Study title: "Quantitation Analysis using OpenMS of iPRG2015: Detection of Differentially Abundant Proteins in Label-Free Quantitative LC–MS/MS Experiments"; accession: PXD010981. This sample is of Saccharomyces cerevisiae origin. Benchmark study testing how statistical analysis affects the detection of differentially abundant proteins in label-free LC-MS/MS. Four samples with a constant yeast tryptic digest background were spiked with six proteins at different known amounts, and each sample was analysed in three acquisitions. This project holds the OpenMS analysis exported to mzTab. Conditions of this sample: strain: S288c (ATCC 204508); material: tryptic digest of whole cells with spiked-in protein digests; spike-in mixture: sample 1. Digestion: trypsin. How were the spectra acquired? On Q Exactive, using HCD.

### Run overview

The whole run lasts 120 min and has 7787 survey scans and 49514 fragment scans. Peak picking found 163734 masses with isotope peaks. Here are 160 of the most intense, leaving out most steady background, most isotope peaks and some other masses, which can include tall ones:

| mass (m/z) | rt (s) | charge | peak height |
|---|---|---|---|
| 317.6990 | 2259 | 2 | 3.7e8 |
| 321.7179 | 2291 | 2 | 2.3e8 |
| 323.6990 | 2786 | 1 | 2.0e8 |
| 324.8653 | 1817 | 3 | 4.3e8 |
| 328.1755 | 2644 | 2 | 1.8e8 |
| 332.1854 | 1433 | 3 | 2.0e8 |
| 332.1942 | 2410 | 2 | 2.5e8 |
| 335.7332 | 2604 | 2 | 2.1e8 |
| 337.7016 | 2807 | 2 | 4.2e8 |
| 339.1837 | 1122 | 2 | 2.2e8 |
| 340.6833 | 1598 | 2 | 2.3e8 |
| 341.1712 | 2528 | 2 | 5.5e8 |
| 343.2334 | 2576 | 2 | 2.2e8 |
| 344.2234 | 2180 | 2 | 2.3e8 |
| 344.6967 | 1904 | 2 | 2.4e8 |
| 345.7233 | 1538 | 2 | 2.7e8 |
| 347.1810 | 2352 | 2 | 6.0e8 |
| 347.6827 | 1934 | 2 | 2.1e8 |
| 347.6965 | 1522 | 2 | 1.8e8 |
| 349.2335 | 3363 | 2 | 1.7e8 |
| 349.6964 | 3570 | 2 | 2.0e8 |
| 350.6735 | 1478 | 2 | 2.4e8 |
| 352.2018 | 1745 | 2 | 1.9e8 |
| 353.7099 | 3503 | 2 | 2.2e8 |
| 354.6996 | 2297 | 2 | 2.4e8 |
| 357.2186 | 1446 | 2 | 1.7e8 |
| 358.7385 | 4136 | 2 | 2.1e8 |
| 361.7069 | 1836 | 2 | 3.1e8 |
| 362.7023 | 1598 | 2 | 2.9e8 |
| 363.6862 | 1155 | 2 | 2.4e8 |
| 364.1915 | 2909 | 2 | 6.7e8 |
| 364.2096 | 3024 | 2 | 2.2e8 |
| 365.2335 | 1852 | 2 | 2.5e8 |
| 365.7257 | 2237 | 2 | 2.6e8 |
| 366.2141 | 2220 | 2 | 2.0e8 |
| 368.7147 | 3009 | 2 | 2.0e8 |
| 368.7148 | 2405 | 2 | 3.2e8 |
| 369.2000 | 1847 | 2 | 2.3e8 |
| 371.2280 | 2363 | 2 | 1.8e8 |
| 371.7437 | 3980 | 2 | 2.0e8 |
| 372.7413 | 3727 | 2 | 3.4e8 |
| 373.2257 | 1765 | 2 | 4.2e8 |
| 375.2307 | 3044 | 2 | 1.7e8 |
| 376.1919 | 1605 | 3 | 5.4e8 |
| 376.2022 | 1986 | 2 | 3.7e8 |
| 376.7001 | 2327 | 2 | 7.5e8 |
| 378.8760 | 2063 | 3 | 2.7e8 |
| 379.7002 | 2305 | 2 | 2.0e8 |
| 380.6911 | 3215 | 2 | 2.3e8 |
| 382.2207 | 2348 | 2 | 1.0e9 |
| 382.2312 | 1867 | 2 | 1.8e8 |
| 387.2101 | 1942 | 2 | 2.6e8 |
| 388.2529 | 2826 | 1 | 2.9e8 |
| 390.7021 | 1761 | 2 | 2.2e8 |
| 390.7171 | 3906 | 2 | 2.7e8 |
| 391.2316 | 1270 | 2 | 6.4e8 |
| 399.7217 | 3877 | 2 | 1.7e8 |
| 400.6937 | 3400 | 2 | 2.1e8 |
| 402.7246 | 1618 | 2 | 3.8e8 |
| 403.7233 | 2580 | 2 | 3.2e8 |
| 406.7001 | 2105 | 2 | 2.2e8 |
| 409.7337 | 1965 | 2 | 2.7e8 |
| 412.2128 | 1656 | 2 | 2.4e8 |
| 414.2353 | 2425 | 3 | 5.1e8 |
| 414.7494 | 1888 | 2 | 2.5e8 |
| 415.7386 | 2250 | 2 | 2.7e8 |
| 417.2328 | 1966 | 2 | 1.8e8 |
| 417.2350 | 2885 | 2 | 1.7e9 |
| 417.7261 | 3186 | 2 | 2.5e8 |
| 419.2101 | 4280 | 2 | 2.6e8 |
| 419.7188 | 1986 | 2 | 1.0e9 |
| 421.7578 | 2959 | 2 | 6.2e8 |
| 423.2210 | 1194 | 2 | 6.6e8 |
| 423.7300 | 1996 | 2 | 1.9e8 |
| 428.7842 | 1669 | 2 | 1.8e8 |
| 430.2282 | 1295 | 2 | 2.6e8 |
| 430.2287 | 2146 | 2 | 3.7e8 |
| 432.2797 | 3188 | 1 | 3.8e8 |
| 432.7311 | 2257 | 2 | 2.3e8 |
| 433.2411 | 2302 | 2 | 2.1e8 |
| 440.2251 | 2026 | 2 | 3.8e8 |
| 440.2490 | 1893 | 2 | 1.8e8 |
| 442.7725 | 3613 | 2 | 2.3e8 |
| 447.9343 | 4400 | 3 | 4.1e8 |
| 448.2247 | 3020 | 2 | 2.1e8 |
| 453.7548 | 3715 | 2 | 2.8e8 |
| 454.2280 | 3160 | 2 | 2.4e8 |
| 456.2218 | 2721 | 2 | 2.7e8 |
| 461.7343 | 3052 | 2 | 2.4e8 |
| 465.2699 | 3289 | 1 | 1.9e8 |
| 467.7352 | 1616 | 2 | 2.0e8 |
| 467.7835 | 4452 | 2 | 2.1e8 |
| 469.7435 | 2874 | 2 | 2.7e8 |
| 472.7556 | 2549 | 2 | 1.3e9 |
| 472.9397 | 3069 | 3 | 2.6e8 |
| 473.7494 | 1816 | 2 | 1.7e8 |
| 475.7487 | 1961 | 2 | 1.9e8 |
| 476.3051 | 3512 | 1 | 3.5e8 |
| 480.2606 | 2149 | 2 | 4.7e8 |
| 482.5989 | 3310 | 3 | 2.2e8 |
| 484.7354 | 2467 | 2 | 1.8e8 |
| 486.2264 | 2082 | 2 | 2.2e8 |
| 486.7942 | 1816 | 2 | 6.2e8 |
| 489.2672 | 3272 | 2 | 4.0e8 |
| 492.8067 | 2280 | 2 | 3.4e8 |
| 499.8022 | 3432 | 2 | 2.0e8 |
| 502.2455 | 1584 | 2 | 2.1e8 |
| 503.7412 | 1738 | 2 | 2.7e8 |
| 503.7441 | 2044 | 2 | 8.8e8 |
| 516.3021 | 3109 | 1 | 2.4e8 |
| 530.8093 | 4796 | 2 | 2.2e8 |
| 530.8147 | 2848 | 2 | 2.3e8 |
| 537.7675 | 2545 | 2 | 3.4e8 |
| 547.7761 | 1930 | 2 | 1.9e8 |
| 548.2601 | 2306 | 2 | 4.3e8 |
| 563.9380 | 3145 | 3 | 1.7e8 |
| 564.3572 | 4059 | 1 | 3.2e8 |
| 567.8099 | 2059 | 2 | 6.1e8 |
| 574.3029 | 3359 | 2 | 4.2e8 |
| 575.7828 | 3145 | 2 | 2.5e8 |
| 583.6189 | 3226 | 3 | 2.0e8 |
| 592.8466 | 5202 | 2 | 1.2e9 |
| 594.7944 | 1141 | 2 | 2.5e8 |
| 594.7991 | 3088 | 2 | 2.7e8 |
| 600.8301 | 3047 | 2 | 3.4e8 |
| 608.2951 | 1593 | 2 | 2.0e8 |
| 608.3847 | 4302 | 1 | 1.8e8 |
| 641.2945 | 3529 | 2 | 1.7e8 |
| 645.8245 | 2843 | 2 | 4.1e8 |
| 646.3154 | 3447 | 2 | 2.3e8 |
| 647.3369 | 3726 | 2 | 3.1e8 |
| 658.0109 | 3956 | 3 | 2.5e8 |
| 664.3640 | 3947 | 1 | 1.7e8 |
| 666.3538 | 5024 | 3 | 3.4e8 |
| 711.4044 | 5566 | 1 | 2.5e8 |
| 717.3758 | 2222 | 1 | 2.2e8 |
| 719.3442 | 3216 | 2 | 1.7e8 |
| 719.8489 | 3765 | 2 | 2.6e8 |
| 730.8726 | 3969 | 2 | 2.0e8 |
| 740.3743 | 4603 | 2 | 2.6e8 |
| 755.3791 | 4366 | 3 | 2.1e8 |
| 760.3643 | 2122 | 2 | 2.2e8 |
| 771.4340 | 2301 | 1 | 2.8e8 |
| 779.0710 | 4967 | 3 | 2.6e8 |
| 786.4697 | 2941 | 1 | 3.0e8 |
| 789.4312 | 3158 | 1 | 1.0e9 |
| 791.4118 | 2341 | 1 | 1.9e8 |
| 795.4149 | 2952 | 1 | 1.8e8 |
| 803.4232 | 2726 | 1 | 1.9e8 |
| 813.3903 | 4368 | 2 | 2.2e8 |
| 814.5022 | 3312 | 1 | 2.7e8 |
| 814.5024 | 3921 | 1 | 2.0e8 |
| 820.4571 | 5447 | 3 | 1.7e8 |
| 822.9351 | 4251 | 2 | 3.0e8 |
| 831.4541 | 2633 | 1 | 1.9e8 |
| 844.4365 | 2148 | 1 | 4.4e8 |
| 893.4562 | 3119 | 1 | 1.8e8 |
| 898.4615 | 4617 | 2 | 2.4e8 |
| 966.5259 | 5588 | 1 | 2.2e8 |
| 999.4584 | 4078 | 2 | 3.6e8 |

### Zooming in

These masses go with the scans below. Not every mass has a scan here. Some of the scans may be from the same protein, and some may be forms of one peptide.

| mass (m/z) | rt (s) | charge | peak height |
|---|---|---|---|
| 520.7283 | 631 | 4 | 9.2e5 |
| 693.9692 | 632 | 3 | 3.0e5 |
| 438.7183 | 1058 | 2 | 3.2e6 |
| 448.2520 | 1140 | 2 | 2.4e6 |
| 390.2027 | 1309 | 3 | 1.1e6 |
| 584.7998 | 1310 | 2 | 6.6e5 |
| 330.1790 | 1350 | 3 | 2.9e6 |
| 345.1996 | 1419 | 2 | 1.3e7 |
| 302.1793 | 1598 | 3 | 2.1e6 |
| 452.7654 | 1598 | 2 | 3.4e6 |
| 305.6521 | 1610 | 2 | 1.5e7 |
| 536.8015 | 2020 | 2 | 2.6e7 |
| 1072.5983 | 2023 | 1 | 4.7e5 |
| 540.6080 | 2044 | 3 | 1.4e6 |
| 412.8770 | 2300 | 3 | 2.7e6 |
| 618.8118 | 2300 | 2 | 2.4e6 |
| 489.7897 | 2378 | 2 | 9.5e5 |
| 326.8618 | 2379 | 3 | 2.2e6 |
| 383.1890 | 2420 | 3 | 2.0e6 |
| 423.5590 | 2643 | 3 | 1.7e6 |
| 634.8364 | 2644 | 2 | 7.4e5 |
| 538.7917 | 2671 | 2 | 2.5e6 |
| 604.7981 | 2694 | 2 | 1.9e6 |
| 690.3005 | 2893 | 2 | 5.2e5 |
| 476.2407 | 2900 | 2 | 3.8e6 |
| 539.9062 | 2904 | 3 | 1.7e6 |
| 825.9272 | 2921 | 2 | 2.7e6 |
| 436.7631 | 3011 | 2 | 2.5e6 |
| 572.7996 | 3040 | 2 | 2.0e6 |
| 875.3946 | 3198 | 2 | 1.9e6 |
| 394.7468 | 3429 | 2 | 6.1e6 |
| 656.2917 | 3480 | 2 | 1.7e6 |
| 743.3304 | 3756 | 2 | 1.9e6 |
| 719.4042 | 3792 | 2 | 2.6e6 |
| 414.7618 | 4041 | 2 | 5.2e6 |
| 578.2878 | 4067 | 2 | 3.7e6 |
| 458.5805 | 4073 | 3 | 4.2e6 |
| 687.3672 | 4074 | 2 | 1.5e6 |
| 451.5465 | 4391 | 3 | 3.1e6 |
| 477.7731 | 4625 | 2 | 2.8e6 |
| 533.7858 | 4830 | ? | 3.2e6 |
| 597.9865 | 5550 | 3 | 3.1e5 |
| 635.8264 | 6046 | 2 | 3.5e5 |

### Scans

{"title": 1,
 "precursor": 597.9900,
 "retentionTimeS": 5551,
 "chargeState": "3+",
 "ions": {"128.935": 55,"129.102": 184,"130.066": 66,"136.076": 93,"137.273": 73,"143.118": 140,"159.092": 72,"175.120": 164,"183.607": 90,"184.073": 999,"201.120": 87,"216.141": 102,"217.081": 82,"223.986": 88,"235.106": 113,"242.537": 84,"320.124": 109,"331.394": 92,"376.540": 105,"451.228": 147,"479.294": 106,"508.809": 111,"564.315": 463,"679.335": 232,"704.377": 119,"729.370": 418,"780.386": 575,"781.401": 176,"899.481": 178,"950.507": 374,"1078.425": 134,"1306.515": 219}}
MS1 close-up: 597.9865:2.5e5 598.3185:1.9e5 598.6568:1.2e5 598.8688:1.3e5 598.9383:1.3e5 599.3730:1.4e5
Rank 1: KEVLDSGIGLTDLFER
Reliability: 0.90
Assignments: y1 = 175.12 | y3 = 451.23 | y4 = 564.32 | y5 = 679.34 | y6 = 780.39 | y8 = 950.51 | b7 = 729.37 | b9 = 899.48 | TD internal = 217.08

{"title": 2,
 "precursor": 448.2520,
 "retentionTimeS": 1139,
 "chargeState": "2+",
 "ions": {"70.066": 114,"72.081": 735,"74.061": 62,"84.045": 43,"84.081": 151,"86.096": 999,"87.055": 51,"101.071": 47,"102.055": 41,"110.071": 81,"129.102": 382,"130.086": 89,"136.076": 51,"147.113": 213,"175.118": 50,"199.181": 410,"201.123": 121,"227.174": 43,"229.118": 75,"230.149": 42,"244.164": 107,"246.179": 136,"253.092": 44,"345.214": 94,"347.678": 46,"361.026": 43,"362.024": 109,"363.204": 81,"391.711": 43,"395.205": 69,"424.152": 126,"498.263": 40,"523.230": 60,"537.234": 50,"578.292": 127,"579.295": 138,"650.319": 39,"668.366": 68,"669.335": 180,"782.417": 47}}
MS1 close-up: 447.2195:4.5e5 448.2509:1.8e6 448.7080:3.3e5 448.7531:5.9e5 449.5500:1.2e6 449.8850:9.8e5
Rank 1: IIGNHDVK
Reliability: 0.98
Assignments: y1 = 147.11 | y2 = 246.18 | y4 = 498.26 | y6 = 669.34 | y7 = 782.42 | y7^2 = 391.71 | b2 = 227.17 | b6 = 650.32 | y1-H2O = 129.10 | y1-NH3 = 130.09 | a2 = 199.18 | HD internal = 253.09 | imm. V = 72.08 | imm. K-NH3 = 84.08 | imm. L/I = 86.10 | imm. N = 87.06 | imm. H = 110.07

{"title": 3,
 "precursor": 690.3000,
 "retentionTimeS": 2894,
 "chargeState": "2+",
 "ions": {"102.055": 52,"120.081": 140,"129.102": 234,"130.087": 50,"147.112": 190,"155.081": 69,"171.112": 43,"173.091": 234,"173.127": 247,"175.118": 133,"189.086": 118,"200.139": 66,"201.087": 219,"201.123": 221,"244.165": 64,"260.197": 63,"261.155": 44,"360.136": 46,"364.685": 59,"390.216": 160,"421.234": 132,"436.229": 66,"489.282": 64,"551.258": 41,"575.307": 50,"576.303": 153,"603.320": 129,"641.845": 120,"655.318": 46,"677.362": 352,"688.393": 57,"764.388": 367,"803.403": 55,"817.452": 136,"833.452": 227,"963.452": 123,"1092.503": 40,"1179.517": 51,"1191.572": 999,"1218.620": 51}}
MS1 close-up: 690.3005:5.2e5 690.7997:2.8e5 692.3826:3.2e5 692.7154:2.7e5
Rank 1: AESEC[+57.0215]DLDAEIK
Reliability: 0.99
Assignments: y1 = 147.11 | y2 = 260.20 | y5 = 575.31 | y6 = 688.39 | y7 = 803.40 | y8 = 963.45 | y9 = 1092.50 | y10 = 1179.52 | b2 = 201.09 | y1-H2O = 129.10 | y1-NH3 = 130.09 | a2 = 173.09 | imm. E = 102.06

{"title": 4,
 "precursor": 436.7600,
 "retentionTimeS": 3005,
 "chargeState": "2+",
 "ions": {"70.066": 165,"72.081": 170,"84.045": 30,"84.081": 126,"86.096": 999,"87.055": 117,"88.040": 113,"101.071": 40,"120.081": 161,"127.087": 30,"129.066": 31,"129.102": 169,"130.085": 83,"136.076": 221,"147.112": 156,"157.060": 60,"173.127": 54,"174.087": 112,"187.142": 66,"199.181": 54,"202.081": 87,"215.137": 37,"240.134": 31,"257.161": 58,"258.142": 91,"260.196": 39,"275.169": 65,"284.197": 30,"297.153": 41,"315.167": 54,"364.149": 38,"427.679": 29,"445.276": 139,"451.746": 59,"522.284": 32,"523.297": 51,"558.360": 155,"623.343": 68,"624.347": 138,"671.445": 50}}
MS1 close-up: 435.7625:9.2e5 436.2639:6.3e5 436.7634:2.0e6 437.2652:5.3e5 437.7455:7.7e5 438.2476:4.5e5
Rank 1: NSLLGIQK
Reliability: 0.90
Assignments: y1 = 147.11 | y2 = 275.17 | y4 = 445.28 | y5 = 558.36 | y6 = 671.45 | b2 = 202.08 | b3 = 315.17 | y1-H2O = 129.10 | y1-NH3 = 130.09 | y2-H2O = 257.16 | y2-NH3 = 258.14 | b3-H2O = 297.15 | a1 = 87.06 | a2 = 174.09 | LLG internal = 284.20 | imm. Q-NH3 = 84.05 | imm. K-NH3 = 84.08 | imm. L/I = 86.10 | imm. Q = 101.07

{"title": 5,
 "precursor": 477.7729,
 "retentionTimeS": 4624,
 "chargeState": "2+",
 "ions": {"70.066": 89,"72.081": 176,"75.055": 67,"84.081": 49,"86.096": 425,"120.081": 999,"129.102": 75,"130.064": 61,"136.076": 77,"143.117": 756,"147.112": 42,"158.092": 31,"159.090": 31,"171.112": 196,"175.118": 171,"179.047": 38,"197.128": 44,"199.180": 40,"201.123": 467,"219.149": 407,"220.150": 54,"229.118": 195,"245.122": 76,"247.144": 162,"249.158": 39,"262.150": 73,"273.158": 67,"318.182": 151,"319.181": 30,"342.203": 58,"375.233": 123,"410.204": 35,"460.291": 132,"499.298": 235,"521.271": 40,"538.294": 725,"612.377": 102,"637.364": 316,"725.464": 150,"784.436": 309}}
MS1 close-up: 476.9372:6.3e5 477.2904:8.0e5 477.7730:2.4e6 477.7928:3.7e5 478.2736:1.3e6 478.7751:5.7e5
Rank 1: GIFVYLSR
Reliability: 0.99
Assignments: y1 = 175.12 | y2 = 262.15 | y3 = 375.23 | y4 = 538.29 | y5 = 637.36 | y5^2 = 319.18 | y6 = 784.44 | b2 = 171.11 | b3 = 318.18 | y1-NH3 = 158.09 | y2-NH3 = 245.12 | y4-NH3 = 521.27 | a2 = 143.12 | LS internal = 201.12 | FV-CO internal = 219.15 | FV internal = 247.14 | FVY internal = 410.20 | imm. V = 72.08 | imm. L/I = 86.10 | imm. F = 120.08 | imm. Y = 136.08

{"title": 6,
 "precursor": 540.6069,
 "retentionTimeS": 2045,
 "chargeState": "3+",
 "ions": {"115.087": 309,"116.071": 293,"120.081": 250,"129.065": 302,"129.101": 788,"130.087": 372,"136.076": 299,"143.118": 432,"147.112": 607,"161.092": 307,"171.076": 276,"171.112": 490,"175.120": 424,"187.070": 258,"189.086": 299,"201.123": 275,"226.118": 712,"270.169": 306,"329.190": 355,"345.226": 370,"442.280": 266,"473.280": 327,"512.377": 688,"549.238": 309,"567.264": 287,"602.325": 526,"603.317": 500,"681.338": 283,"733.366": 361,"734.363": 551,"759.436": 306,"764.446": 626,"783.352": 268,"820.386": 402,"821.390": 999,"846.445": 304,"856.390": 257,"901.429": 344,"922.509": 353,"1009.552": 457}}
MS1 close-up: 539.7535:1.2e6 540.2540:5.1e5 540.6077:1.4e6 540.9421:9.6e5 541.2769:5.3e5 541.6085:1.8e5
Rank 1: STTPSHSGTPQPLGPR
Reliability: 0.99
Assignments: y1 = 175.12 | y3 = 329.19 | y4 = 442.28 | y5^2 = 270.17 | y7 = 764.45 | y9 = 922.51 | y10 = 1009.55 | b2 = 189.09 | b9 = 856.39 | b2-H2O = 171.08 | a2 = 161.09

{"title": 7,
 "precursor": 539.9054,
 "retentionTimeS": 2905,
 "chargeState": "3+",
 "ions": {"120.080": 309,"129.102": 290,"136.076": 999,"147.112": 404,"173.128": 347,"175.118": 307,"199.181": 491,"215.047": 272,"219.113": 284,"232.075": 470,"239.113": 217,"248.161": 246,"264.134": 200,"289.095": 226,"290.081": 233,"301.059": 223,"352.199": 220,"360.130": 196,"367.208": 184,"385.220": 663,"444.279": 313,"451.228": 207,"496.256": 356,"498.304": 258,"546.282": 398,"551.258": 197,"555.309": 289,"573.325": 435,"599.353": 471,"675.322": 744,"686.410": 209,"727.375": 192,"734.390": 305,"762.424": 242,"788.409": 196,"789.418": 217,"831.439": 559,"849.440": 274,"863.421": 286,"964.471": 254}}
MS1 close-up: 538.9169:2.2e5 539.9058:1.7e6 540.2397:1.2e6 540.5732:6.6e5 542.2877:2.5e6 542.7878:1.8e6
Rank 1: AC[+57.0215]QYMDSYTIHTK
Reliability: 0.99
Assignments: y1 = 147.11 | y2 = 248.16 | y3 = 385.22 | y4 = 498.30 | y5 = 599.35 | y6 = 762.42 | y7 = 849.44 | y8 = 964.47 | b2 = 232.08 | b3 = 360.13 | y1-H2O = 129.10 | y3-H2O = 367.21 | y7-H2O = 831.44 | TIH internal = 352.20 | imm. Y = 136.08

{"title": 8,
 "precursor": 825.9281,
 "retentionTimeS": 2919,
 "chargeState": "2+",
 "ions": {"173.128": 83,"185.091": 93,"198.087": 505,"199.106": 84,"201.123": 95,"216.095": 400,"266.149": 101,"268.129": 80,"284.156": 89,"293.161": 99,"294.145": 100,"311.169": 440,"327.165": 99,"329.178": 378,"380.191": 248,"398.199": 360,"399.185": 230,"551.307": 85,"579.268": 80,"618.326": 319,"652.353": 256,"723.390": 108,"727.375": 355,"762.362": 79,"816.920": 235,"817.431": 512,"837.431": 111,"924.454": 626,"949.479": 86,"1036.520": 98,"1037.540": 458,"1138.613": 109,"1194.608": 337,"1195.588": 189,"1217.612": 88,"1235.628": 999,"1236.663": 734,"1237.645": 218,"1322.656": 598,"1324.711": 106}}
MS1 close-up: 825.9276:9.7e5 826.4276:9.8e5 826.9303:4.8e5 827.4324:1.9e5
Rank 1: QSISPTLSNATTTTTK
Reliability: 0.99
Assignments: y5 = 551.31 | y6 = 652.35 | y7 = 723.39 | y8 = 837.43 | y9 = 924.45 | y10 = 1037.54 | y11 = 1138.61 | y12 = 1235.63 | y12^2 = 618.33 | y13 = 1322.66 | b2 = 216.10 | b3 = 329.18 | y12-H2O = 1217.61 | b2-H2O = 198.09 | b3-H2O = 311.17 | b4-H2O = 398.20 | b4-NH3 = 399.19 | precursor-H2O^2 = 816.92 | precursor-NH3^2 = 817.43 | SI-CO internal = 173.13 | SP internal = 185.09 | PT internal = 199.11 | SI internal = 201.12

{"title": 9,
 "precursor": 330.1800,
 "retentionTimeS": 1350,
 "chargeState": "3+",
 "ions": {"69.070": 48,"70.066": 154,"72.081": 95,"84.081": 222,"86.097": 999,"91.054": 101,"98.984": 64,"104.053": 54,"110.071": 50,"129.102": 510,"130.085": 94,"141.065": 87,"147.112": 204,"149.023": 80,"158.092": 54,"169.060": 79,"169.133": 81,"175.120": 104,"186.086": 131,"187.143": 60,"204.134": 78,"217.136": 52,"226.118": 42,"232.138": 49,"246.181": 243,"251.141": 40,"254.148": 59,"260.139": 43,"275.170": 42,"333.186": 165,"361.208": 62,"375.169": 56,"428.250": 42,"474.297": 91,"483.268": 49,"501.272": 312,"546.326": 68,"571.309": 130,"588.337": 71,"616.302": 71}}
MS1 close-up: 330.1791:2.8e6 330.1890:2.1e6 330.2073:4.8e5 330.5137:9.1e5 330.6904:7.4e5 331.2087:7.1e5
Rank 1: IMKDPATGR
Reliability: 0.99
Assignments: y1 = 175.12 | y2 = 232.14 | y3 = 333.19 | y5 = 501.27 | y5^2 = 251.14 | y6 = 616.30 | y1-NH3 = 158.09 | y5-H2O = 483.27 | a2 = 217.14 | MK internal = 260.14 | MKD internal = 375.17 | imm. P = 70.07 | imm. K-NH3 = 84.08 | imm. L/I = 86.10 | imm. M = 104.05

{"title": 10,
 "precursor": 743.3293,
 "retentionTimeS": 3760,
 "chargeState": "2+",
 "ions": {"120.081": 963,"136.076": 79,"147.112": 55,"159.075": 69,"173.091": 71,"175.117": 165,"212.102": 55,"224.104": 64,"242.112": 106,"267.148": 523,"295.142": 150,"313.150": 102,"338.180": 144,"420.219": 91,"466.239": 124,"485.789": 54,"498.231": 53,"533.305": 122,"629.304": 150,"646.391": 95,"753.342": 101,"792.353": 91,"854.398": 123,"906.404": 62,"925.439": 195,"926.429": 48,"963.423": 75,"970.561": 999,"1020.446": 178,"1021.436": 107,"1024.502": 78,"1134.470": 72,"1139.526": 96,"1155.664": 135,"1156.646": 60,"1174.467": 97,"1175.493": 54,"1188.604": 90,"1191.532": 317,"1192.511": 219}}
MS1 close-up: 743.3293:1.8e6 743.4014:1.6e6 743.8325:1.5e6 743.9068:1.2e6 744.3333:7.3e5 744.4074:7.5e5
Rank 1: FFGNGGNYYQYR
Reliability: 0.99
Assignments: y1 = 175.12 | y2 = 338.18 | y3 = 466.24 | y4 = 629.30 | y5 = 792.35 | y6 = 906.40 | y7 = 963.42 | y8 = 1020.45 | b2 = 295.14 | a2 = 267.15 | imm. F = 120.08 | imm. Y = 136.08

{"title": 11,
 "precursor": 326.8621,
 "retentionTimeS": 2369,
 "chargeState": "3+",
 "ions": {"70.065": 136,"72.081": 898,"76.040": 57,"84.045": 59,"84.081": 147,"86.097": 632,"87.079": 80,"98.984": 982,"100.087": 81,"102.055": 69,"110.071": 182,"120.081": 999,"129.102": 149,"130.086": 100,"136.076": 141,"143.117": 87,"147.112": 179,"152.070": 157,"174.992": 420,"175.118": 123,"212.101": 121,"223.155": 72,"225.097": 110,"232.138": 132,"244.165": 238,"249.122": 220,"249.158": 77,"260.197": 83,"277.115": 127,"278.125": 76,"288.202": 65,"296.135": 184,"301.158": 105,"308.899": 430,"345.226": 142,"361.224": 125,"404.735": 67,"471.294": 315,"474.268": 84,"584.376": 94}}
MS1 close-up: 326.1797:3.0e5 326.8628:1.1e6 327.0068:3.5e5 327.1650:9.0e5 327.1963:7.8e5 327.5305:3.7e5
Rank 1: VASHIPNLK
Reliability: 0.99
Assignments: y1 = 147.11 | y2 = 260.20 | y4 = 471.29 | y5 = 584.38 | y6^2 = 361.22 | y7^2 = 404.74 | y1-H2O = 129.10 | y1-NH3 = 130.09 | a2 = 143.12 | ASH-H2O internal = 278.13 | ASH internal = 296.14 | imm. P = 70.07 | imm. V = 72.08 | imm. K-NH3 = 84.08 | imm. L/I = 86.10 | imm. H = 110.07

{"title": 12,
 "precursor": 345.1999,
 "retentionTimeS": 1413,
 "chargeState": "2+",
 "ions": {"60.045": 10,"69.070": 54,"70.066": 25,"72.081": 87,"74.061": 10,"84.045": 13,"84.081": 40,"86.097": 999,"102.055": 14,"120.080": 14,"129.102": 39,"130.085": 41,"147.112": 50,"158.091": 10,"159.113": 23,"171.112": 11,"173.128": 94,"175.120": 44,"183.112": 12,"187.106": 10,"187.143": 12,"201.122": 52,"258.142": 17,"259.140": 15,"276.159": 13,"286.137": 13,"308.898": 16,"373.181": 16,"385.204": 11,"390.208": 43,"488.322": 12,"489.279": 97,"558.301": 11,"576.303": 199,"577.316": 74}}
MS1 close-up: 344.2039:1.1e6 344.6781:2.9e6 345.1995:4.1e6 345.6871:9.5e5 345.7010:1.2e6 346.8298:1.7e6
Rank 1: SLGLSGR
Reliability: 0.25
Lower-ranked matches: LSGLSGR (0.05)
These differ by one swap of neighbours.
Assignments, taking the likeliest candidate: y1 = 175.12 | y5 = 489.28 | b2 = 201.12 | b3 = 258.14 | y1-NH3 = 158.09 | b2-H2O = 183.11 | a1 = 60.05 | a2 = 173.13 | LG internal = 171.11 | imm. L/I = 86.10

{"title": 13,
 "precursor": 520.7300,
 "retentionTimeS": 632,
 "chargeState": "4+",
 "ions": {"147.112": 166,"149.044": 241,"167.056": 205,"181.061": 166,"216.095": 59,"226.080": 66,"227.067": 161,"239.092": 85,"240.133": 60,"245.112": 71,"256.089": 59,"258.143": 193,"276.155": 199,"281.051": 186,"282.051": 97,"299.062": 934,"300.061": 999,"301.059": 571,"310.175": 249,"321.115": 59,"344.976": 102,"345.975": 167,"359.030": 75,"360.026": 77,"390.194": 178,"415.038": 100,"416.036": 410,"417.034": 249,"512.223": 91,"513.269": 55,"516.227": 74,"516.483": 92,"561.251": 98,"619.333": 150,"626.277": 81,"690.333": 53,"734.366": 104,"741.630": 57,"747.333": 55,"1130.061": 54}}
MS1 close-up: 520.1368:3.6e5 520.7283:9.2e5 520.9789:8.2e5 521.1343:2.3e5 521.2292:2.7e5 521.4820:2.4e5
Rank 1: QDGTANDKEGSNEDTKNEK
Reliability: 0.90
Assignments: y1 = 147.11 | y2 = 276.16 | y3 = 390.19 | y5 = 619.33 | y5^2 = 310.18 | y6 = 734.37 | y10^2 = 561.25 | y13^2 = 747.33 | y2-H2O = 258.14 | b2-H2O = 226.08 | b2-NH3 = 227.07 | a2 = 216.10 | precursor-H2O^4 = 516.23 | precursor-NH3^4 = 516.48

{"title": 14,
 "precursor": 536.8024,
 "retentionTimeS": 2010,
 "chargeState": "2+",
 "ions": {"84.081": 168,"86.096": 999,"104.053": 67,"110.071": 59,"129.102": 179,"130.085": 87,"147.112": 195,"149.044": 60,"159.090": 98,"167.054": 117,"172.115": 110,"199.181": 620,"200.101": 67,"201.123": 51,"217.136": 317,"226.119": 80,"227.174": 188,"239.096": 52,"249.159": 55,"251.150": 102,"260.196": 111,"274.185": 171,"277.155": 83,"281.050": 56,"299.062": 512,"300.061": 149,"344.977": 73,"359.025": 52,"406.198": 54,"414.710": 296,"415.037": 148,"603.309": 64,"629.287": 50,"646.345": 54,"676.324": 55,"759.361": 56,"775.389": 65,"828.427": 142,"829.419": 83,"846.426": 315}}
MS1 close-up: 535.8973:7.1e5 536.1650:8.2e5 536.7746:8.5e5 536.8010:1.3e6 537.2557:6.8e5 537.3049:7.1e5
Rank 1: IIAENTNVAK
Reliability: 0.90
Assignments: y1 = 147.11 | y6 = 646.35 | y7 = 775.39 | y8 = 846.43 | b2 = 227.17 | y1-H2O = 129.10 | y1-NH3 = 130.09 | y2-NH3 = 201.12 | y8-H2O^2 = 414.71 | a2 = 199.18 | imm. K-NH3 = 84.08 | imm. L/I = 86.10

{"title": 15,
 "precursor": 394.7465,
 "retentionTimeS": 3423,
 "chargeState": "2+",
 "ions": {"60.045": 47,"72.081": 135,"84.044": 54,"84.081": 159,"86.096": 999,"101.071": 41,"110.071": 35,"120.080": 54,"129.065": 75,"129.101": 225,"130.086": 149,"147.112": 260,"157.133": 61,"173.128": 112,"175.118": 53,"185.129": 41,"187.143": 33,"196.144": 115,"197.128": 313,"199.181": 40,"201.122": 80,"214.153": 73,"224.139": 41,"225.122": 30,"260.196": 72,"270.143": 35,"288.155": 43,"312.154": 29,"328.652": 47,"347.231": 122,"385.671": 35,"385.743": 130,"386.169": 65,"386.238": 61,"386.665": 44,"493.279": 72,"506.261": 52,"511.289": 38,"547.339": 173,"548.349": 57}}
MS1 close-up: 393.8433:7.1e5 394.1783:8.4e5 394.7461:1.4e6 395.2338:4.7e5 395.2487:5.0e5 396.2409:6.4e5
Rank 1: QISLSLK
Reliability: 0.95
Assignments: y1 = 147.11 | y2 = 260.20 | y3 = 347.23 | y5 = 547.34 | y1-H2O = 129.10 | y1-NH3 = 130.09 | b2-H2O = 224.14 | b2-NH3 = 225.12 | b3-NH3 = 312.15 | b5-H2O = 511.29 | a1 = 101.07 | a2 = 214.15 | precursor-H2O^2 = 385.74 | precursor-NH3^2 = 386.24 | IS-CO internal = 173.13 | IS internal = 201.12 | SLS-H2O internal = 270.14 | SLS internal = 288.16 | imm. S = 60.05 | imm. Q-NH3 = 84.04 | imm. K-NH3 = 84.08 | imm. L/I = 86.10

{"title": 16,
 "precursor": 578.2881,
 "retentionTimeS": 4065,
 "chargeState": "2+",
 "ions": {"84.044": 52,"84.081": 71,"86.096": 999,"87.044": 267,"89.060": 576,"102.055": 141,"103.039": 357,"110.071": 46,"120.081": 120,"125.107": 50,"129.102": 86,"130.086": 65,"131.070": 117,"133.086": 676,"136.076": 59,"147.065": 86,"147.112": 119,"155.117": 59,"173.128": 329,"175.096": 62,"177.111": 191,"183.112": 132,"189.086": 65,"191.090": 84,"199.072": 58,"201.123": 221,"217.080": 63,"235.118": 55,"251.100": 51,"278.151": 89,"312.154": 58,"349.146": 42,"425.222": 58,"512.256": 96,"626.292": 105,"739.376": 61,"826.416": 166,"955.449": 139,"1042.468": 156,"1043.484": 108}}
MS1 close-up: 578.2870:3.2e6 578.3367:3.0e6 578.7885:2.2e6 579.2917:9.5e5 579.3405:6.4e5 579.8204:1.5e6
Rank 1: LSESLNSFMK
Reliability: 0.99
Assignments: y1 = 147.11 | y2 = 278.15 | y3 = 425.22 | y4 = 512.26 | y5 = 626.29 | y6 = 739.38 | y7 = 826.42 | y8 = 955.45 | y9 = 1042.47 | b2 = 201.12 | y1-H2O = 129.10 | y1-NH3 = 130.09 | b2-H2O = 183.11 | b3-H2O = 312.15 | a2 = 173.13 | SE-CO internal = 189.09 | SE-H2O internal = 199.07 | SE internal = 217.08 | NSF internal = 349.15 | imm. E-H2O = 84.04 | imm. K-NH3 = 84.08 | imm. L/I = 86.10 | imm. E = 102.06 | imm. F = 120.08

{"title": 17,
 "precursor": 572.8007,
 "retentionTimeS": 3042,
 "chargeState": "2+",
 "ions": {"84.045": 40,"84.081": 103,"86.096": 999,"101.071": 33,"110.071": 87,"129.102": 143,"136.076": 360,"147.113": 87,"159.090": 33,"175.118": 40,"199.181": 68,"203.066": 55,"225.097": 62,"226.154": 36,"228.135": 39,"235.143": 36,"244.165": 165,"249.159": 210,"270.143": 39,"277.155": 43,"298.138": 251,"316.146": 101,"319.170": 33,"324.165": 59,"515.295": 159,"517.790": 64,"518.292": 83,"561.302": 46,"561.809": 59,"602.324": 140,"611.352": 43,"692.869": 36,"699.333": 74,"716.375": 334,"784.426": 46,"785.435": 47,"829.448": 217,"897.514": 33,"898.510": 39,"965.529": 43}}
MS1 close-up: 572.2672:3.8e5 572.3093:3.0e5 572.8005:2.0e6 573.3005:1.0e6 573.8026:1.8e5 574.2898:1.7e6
Rank 1: DSIINSPVSGR
Reliability: 0.99
Assignments: y1 = 175.12 | y3 = 319.17 | y5 = 515.30 | y6 = 602.32 | y7 = 716.38 | y8 = 829.45 | b2 = 203.07 | b3 = 316.15 | y7-NH3 = 699.33 | b3-H2O = 298.14 | IN internal = 228.14 | imm. L/I = 86.10

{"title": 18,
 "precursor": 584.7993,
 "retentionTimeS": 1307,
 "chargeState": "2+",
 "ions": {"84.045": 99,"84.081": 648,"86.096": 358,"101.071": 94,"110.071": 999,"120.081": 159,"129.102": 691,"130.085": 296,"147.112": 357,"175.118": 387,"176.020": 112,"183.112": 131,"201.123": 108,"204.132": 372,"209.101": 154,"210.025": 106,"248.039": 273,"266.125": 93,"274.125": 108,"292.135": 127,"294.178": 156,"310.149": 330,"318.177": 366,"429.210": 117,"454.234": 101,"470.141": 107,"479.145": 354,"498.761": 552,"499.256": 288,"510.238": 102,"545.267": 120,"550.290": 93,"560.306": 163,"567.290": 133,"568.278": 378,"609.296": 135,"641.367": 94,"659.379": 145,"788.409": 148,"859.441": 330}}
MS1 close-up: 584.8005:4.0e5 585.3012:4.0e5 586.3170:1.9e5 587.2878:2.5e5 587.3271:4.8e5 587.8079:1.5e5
Rank 1: ATHAEVLENGK
Reliability: 0.99
Assignments: y1 = 147.11 | y2 = 204.13 | y3 = 318.18 | y5 = 560.31 | y6 = 659.38 | y7 = 788.41 | y8 = 859.44 | y9^2 = 498.76 | b3 = 310.15 | b5 = 510.24 | b6 = 609.30 | y1-H2O = 129.10 | y1-NH3 = 130.09 | y4-H2O = 429.21 | y6-H2O = 641.37 | b3-H2O = 292.14 | HA internal = 209.10 | imm. E-H2O = 84.05 | imm. K-NH3 = 84.08 | imm. L/I = 86.10 | imm. H = 110.07

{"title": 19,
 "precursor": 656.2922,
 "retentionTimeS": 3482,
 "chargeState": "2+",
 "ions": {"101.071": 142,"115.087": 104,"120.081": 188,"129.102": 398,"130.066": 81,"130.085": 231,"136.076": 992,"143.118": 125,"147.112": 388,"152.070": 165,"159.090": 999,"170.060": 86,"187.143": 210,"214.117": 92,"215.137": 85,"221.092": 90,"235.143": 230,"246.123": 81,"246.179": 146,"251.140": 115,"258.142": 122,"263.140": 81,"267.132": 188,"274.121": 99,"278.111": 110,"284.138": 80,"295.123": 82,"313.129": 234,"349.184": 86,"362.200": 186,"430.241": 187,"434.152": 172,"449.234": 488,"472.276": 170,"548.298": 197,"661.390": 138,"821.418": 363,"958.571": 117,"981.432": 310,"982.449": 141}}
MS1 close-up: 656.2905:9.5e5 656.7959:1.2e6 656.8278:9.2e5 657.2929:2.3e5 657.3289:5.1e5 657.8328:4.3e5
Rank 1: GSWC[+57.0215]C[+57.0215]LVSSQK
Reliability: 0.99
Assignments: y1 = 147.11 | y3 = 362.20 | y4 = 449.23 | y5 = 548.30 | y6 = 661.39 | y7 = 821.42 | y8 = 981.43 | y1-H2O = 129.10 | y1-NH3 = 130.09 | y2-NH3 = 258.14 | b3-H2O = 313.13 | C[+57.0215]L internal = 274.12 | C[+57.0215]C[+57.0215]L internal = 434.15 | imm. Q = 101.07 | imm. W = 159.09

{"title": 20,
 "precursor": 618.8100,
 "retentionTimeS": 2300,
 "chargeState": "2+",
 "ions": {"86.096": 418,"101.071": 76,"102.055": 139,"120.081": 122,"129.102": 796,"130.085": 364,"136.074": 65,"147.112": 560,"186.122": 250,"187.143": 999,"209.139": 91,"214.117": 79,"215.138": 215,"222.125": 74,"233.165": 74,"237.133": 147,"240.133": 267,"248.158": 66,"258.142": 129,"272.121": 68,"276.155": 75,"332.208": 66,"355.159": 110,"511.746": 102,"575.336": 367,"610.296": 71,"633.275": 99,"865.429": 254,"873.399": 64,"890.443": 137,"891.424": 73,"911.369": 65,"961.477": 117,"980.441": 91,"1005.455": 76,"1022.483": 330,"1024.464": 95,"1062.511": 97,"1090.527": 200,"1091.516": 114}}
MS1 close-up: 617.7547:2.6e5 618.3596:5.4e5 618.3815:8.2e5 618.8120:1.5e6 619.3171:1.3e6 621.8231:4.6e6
Rank 1: TINFREEAEK
Reliability: 0.90
Assignments: y1 = 147.11 | y2 = 276.16 | y8 = 1022.48 | y8^2 = 511.75 | b2 = 215.14 | b7 = 890.44 | b8 = 961.48 | b9 = 1090.53 | y1-H2O = 129.10 | y1-NH3 = 130.09 | y2-H2O = 258.14 | y7-NH3 = 891.42 | y8-NH3 = 1005.46 | b7-NH3 = 873.40 | a2 = 187.14 | precursor-NH3^2 = 610.30 | imm. L/I = 86.10 | imm. E = 102.06 | imm. F = 120.08

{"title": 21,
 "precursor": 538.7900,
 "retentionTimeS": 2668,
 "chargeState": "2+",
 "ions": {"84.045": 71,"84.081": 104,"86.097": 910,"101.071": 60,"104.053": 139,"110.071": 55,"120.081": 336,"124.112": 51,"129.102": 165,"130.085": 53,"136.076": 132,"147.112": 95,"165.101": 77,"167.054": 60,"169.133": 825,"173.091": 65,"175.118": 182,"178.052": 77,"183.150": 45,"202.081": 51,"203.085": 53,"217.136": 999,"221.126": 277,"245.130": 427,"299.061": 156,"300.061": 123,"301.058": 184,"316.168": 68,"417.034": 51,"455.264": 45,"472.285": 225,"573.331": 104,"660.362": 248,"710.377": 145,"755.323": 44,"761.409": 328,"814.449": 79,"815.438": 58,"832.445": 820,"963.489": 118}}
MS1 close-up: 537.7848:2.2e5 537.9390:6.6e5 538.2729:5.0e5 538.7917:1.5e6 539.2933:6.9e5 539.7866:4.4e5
Rank 1: IMATSTPISR
Reliability: 0.99
Assignments: y1 = 175.12 | y4 = 472.29 | y5 = 573.33 | y6 = 660.36 | y7 = 761.41 | y8 = 832.45 | y9 = 963.49 | b2 = 245.13 | b3 = 316.17 | b8 = 815.44 | y4-NH3 = 455.26 | a2 = 217.14 | AT internal = 173.09 | MA internal = 203.09 | imm. L/I = 86.10 | imm. M = 104.05

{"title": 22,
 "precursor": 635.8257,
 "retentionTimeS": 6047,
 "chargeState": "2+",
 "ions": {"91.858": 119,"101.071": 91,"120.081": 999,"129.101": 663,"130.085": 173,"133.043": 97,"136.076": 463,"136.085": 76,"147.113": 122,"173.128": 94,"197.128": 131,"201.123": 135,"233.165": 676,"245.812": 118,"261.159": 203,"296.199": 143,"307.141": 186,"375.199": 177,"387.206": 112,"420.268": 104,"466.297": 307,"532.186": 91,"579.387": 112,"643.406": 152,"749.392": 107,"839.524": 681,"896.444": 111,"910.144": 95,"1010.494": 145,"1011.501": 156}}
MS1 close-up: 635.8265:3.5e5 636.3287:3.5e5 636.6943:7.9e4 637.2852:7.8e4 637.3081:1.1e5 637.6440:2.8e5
Rank 1: IFNFLSELC[+57.0215]K
Reliability: 0.99
Assignments: y1 = 147.11 | y2 = 307.14 | y6 = 749.39 | y7 = 896.44 | y8 = 1010.49 | b2 = 261.16 | b3 = 375.20 | y1-H2O = 129.10 | y1-NH3 = 130.09 | a2 = 233.17 | LS-CO internal = 173.13 | LS internal = 201.12 | imm. F = 120.08 | imm. C(cam) = 133.04 | y8 isotope = 1011.50

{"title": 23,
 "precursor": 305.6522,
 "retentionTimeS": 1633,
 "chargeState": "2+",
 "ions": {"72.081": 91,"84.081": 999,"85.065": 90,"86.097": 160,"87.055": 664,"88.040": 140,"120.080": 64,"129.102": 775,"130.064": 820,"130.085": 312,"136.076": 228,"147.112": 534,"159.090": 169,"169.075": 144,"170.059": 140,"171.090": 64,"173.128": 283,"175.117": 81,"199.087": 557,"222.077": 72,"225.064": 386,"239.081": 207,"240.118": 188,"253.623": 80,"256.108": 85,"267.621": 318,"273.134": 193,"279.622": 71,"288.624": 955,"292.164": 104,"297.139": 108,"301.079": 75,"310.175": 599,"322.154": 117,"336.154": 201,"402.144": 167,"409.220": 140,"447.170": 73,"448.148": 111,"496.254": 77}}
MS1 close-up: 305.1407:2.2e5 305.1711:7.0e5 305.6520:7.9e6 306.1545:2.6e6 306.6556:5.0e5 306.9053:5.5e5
Rank 1: no confident match

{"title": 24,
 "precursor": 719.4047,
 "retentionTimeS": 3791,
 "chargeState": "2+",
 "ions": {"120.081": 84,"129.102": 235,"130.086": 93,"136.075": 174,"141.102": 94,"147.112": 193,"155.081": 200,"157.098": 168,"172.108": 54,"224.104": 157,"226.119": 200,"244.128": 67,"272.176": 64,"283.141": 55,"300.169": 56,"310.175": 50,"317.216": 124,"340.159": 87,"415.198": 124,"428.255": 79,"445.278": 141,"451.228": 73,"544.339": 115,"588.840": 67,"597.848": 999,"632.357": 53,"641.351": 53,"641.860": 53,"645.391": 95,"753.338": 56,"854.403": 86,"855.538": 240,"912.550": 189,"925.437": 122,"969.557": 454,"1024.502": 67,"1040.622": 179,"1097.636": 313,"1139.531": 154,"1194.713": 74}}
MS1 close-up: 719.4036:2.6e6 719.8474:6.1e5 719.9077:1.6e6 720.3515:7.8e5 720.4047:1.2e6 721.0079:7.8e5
Rank 1: VGSPGAGGPLTVQGLK
Reliability: 0.99
Assignments: y1 = 147.11 | y3 = 317.22 | y4 = 445.28 | y5 = 544.34 | y6 = 645.39 | y8 = 855.54 | y9 = 912.55 | y10 = 969.56 | y11 = 1040.62 | y12 = 1097.64 | y13^2 = 597.85 | y14^2 = 641.35 | b2 = 157.10 | b3 = 244.13 | y1-NH3 = 130.09 | y4-NH3 = 428.26 | y13-H2O^2 = 588.84 | y14-H2O^2 = 632.36 | b3-H2O = 226.12 | b6-H2O = 451.23 | a2 = 129.10 | PG internal = 155.08 | PGAG internal = 283.14 | PGAGG internal = 340.16

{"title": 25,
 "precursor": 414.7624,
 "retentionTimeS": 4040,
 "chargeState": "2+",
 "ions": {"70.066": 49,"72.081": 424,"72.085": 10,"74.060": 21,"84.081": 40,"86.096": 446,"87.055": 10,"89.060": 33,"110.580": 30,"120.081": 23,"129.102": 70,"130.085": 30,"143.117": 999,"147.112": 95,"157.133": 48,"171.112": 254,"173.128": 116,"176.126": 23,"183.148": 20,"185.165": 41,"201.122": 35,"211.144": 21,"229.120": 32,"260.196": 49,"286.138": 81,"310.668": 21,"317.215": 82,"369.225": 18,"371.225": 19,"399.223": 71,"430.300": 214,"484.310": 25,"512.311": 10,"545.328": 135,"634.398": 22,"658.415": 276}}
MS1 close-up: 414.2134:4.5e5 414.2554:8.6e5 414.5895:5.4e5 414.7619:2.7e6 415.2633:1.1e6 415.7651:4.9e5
Rank 1: IGEVLGIK
Reliability: 0.75
Assignments: y1 = 147.11 | y2 = 260.20 | y3 = 317.22 | y4 = 430.30 | y6 = 658.42 | b2 = 171.11 | b4 = 399.22 | b5 = 512.31 | y1-H2O = 129.10 | y1-NH3 = 130.09 | a2 = 143.12 | a4 = 371.23 | a5 = 484.31 | EV-CO internal = 201.12 | EV internal = 229.12 | GEV internal = 286.14 | imm. V = 72.08 | imm. K-NH3 = 84.08 | imm. L/I = 86.10

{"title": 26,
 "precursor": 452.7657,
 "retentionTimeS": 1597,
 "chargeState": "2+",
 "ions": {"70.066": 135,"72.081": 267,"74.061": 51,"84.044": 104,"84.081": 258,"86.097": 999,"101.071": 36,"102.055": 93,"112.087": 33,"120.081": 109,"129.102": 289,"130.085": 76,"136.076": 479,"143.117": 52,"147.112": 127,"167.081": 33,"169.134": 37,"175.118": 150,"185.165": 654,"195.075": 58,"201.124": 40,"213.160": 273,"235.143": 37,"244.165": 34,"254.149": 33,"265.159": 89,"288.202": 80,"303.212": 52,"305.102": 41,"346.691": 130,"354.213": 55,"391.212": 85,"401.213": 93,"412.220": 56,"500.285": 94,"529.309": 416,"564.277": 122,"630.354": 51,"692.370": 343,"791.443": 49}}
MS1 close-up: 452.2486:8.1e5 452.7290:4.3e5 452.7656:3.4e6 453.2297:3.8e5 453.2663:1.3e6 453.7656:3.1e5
Rank 1: LVYPERK
Reliability: 0.98
Assignments: y1 = 147.11 | y2 = 303.21 | y4 = 529.31 | y4^2 = 265.16 | y5 = 692.37 | y5^2 = 346.69 | y6 = 791.44 | b2 = 213.16 | y1-H2O = 129.10 | y1-NH3 = 130.09 | a2 = 185.17 | imm. P = 70.07 | imm. V = 72.08 | imm. E-H2O = 84.04 | imm. K-NH3 = 84.08 | imm. L/I = 86.10 | imm. E = 102.06 | imm. R-NH3 = 112.09 | imm. Y = 136.08

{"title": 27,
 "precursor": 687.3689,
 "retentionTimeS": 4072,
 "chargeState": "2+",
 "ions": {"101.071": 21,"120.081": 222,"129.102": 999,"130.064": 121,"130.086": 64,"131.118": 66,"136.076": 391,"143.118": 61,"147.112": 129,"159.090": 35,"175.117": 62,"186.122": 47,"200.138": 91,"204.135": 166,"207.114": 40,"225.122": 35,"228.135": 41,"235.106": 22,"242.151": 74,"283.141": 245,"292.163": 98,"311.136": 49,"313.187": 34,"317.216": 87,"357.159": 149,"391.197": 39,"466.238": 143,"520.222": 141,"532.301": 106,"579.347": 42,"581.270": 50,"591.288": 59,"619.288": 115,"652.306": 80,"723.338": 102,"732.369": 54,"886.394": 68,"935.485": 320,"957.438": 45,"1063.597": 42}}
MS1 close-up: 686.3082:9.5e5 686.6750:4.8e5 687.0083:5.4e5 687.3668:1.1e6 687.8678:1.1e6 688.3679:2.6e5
Rank 1: FYKPMQYVLGK
Reliability: 0.99
Assignments: y1 = 147.11 | y2 = 204.14 | y3 = 317.22 | y5 = 579.35 | y8 = 935.49 | y9 = 1063.60 | y9^2 = 532.30 | b2 = 311.14 | y1-H2O = 129.10 | y1-NH3 = 130.09 | y2-H2O = 186.12 | a2 = 283.14 | PMQ internal = 357.16 | QYV internal = 391.20 | PMQY internal = 520.22 | PMQYV internal = 619.29 | PMQYVL internal = 732.37 | imm. Q = 101.07 | imm. F = 120.08 | imm. Y = 136.08

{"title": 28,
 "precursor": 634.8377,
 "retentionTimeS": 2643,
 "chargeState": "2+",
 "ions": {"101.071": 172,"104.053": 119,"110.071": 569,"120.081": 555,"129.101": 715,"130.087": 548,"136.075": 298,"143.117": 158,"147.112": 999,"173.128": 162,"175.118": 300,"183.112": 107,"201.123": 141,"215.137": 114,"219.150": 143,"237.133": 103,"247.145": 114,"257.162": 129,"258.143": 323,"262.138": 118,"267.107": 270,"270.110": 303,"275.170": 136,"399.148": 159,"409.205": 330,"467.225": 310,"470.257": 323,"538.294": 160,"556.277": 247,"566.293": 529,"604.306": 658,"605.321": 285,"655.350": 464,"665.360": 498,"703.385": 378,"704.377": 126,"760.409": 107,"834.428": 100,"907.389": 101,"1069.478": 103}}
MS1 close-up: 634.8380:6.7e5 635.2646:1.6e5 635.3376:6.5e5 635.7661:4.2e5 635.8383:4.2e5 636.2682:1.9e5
Rank 1: LSEHVVPTMQK
Reliability: 0.99
Assignments: y1 = 147.11 | y2 = 275.17 | y5 = 604.31 | y6 = 703.39 | y8^2 = 470.26 | b2 = 201.12 | b4 = 467.23 | b5 = 566.29 | b6 = 665.36 | y1-H2O = 129.10 | y1-NH3 = 130.09 | y2-H2O = 257.16 | y2-NH3 = 258.14 | b2-H2O = 183.11 | a2 = 173.13 | a5 = 538.29 | HV internal = 237.13 | EH internal = 267.11 | imm. Q = 101.07 | imm. M = 104.05 | imm. H = 110.07

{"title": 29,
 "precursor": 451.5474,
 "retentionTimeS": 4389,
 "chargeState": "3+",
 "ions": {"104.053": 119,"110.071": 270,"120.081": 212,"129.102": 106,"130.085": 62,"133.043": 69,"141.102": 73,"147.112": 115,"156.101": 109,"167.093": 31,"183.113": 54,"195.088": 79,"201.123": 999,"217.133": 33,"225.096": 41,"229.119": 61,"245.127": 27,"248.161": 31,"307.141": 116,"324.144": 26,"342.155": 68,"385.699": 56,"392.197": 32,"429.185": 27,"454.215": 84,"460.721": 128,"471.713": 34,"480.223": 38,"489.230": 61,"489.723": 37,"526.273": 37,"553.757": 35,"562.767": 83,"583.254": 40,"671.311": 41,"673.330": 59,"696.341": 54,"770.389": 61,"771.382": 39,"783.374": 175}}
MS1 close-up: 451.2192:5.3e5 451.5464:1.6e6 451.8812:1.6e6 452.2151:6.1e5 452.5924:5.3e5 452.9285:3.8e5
Rank 1: DIFGHSLEFC[+57.0215]K
Reliability: 0.99
Assignments: y1 = 147.11 | y2 = 307.14 | y3 = 454.22 | y4 = 583.25 | y5 = 696.34 | y6 = 783.37 | y7^2 = 460.72 | y8^2 = 489.23 | y9^2 = 562.77 | b2 = 229.12 | b7 = 770.39 | b7^2 = 385.70 | y1-H2O = 129.10 | y1-NH3 = 130.09 | y8-H2O^2 = 480.22 | y9-H2O^2 = 553.76 | a2 = 201.12 | GH-CO internal = 167.09 | GH internal = 195.09 | FGH internal = 342.16 | imm. H = 110.07 | imm. F = 120.08 | imm. C(cam) = 133.04

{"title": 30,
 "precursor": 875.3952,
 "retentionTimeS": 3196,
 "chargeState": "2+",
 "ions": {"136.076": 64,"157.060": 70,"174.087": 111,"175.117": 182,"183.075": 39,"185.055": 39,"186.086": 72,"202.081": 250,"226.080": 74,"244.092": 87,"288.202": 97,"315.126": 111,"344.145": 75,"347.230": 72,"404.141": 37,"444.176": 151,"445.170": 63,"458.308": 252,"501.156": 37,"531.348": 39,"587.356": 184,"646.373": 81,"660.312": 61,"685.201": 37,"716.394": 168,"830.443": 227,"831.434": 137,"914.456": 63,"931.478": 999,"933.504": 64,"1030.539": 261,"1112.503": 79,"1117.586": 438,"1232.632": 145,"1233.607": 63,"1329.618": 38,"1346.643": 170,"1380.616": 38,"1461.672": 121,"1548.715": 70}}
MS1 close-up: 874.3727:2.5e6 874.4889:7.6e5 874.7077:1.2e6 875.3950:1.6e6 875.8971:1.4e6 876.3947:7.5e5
Rank 1: NSSDNDSVTNEEGLIR
Reliability: 0.99
Assignments: y1 = 175.12 | y2 = 288.20 | y4 = 458.31 | y5 = 587.36 | y6 = 716.39 | y7 = 830.44 | y8 = 931.48 | y9 = 1030.54 | y10 = 1117.59 | y11 = 1232.63 | y12 = 1346.64 | y13 = 1461.67 | y14 = 1548.72 | b2 = 202.08 | b4 = 404.14 | y8-NH3 = 914.46 | y12-NH3 = 1329.62 | b2-NH3 = 185.06 | b5-NH3 = 501.16 | a2 = 174.09 | NE-H2O internal = 226.08 | NE internal = 244.09

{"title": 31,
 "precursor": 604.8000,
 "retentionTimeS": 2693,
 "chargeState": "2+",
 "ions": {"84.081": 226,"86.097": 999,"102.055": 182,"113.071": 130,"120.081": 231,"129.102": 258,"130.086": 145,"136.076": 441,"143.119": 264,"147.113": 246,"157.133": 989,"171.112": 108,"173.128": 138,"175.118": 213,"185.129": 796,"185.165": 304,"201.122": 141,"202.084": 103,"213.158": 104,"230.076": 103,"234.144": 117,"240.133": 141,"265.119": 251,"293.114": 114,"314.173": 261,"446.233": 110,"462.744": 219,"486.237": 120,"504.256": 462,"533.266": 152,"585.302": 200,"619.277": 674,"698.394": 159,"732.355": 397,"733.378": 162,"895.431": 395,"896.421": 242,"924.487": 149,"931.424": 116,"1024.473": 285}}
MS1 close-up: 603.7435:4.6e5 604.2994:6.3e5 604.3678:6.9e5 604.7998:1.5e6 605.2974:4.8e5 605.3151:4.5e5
Rank 1: ALEYIDSNQR
Reliability: 0.99
Assignments: y1 = 175.12 | y4 = 504.26 | y5 = 619.28 | y7 = 895.43 | y8 = 1024.47 | b2 = 185.13 | b3 = 314.17 | y4-H2O = 486.24 | a2 = 157.13 | SN internal = 202.08 | EY-CO internal = 265.12 | EY internal = 293.11 | imm. L/I = 86.10 | imm. E = 102.06 | imm. Y = 136.08

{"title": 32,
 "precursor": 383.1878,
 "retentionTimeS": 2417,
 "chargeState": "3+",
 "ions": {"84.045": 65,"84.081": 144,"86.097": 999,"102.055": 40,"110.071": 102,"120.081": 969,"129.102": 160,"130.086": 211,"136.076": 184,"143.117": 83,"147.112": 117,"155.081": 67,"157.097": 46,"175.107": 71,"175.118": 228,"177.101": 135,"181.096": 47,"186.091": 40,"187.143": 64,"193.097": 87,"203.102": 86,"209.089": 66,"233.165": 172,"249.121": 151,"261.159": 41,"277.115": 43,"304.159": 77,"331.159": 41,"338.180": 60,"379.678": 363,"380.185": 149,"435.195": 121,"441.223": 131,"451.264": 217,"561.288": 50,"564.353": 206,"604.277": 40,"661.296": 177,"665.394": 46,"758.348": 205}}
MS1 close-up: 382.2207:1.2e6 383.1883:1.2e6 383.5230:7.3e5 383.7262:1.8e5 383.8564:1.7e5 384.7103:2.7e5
Rank 1: LFEPGYHER
Reliability: 0.99
Assignments: y1 = 175.12 | y2 = 304.16 | y3 = 441.22 | y4 = 604.28 | y5 = 661.30 | y5^2 = 331.16 | y6 = 758.35 | y6^2 = 379.68 | b2 = 261.16 | y7-H2O^2 = 435.20 | a2 = 233.17 | PG internal = 155.08 | FE-CO internal = 249.12 | FE internal = 277.12 | imm. E-H2O = 84.05 | imm. L/I = 86.10 | imm. E = 102.06 | imm. H = 110.07 | imm. F = 120.08 | imm. Y = 136.08

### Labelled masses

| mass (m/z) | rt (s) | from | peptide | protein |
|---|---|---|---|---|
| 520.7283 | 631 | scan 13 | QDGTANDKEGSNEDTKNEK | HRP1 |
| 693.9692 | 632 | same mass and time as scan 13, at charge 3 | QDGTANDKEGSNEDTKNEK | HRP1 |
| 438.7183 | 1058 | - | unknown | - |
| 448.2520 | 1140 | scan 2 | IIGNHDVK | RRP5 |
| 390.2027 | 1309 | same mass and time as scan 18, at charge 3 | ATHAEVLENGK | PNP1 |
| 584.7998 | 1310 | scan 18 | ATHAEVLENGK | PNP1 |
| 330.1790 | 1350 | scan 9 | IMKDPATGR | HRP1 |
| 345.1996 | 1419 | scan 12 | SLGLSGR (only a guess) | IRA1, if the peptide is right |
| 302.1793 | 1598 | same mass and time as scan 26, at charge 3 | LVYPERK | RRP5 |
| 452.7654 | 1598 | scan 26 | LVYPERK | RRP5 |
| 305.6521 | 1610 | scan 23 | unknown | - |
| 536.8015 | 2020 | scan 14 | IIAENTNVAK | PAA1 |
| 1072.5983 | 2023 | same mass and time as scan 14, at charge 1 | IIAENTNVAK | PAA1 |
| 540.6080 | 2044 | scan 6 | STTPSHSGTPQPLGPR | RSC2 |
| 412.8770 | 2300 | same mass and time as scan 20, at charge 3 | TINFREEAEK | RRP5 |
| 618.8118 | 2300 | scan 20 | TINFREEAEK | RRP5 |
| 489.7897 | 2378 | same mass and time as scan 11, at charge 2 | VASHIPNLK | SEC63 |
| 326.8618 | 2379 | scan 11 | VASHIPNLK | SEC63 |
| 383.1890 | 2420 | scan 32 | LFEPGYHER | RAT1 |
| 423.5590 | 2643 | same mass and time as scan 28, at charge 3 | LSEHVVPTMQK | NMD5 |
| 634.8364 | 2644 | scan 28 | LSEHVVPTMQK | NMD5 |
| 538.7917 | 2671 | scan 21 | IMATSTPISR | SIS2 |
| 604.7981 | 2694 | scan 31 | ALEYIDSNQR | PUF3 |
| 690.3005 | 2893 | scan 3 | AESEC[+57.0215]DLDAEIK | RAT1 |
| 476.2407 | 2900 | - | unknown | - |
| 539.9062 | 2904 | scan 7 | AC[+57.0215]QYMDSYTIHTK | RRP5 |
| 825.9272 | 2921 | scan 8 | QSISPTLSNATTTTTK | SIS2 |
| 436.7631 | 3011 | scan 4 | NSLLGIQK | MDM20 |
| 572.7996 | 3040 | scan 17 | DSIINSPVSGR | SIS2 |
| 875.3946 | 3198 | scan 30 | NSSDNDSVTNEEGLIR | SOF1 |
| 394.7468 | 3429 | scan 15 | QISLSLK | RRP5 |
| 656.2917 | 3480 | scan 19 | GSWC[+57.0215]C[+57.0215]LVSSQK | SEC63 |
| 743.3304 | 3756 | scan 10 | FFGNGGNYYQYR | PUF3 |
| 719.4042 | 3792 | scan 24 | VGSPGAGGPLTVQGLK | RSC2 |
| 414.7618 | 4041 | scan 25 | IGEVLGIK (uncertain) | SEC63, if the peptide is right |
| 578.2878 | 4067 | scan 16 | LSESLNSFMK | PDX1 |
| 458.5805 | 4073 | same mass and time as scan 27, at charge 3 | FYKPMQYVLGK | RRP5 |
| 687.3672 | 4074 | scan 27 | FYKPMQYVLGK | RRP5 |
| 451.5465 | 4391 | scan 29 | DIFGHSLEFC[+57.0215]K | PUF3 |
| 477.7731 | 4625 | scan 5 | GIFVYLSR | RRP5 |
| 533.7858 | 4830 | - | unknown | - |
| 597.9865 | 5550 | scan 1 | KEVLDSGIGLTDLFER | RSC2 |
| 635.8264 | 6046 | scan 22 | IFNFLSELC[+57.0215]K | IRA1 |

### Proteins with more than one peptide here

- Scans 1, 6 and 24: 3 peptides of Chromatin structure-remodeling complex subunit RSC2 (RSC2, Q06488). These scans cover residues 241-256, 290-305 and 680-695 of its 889 residues.
- Scans 2, 5, 7, 15, 20, 26 and 27: 7 peptides of rRNA biogenesis protein RRP5 (RRP5, Q05022). These scans cover residues 549-555, 954-961, 1191-1198, 1220-1230, 1330-1336, 1504-1513 and 1540-1552 of its 1729 residues.
- Scans 3 and 32: 2 peptides of 5'-3' exoribonuclease 2 (RAT1, Q02792). These scans cover residues 541-552 and 599-607 of its 1006 residues.
- Scans 8, 17 and 21: 3 peptides of Phosphopantothenoylcysteine decarboxylase subunit SIS2 (SIS2, P36024). These scans cover residues 42-68 and 184-193 of its 562 residues.
- Scans 9 and 13: 2 peptides of Nuclear polyadenylated RNA-binding protein 4 (HRP1, Q99383). These scans cover residues 77-95 and 190-198 of its 534 residues.
- Scans 10, 29 and 31: 3 peptides of mRNA-binding protein PUF3 (PUF3, Q07807). These scans cover residues 100-111, 538-548 and 631-640 of its 879 residues.
- Scans 11 and 19: 2 peptides of Protein translocation protein SEC63 (SEC63, P14906). These scans cover residues 421-429 and 511-521 of its 663 residues. Scan 25 may belong here too.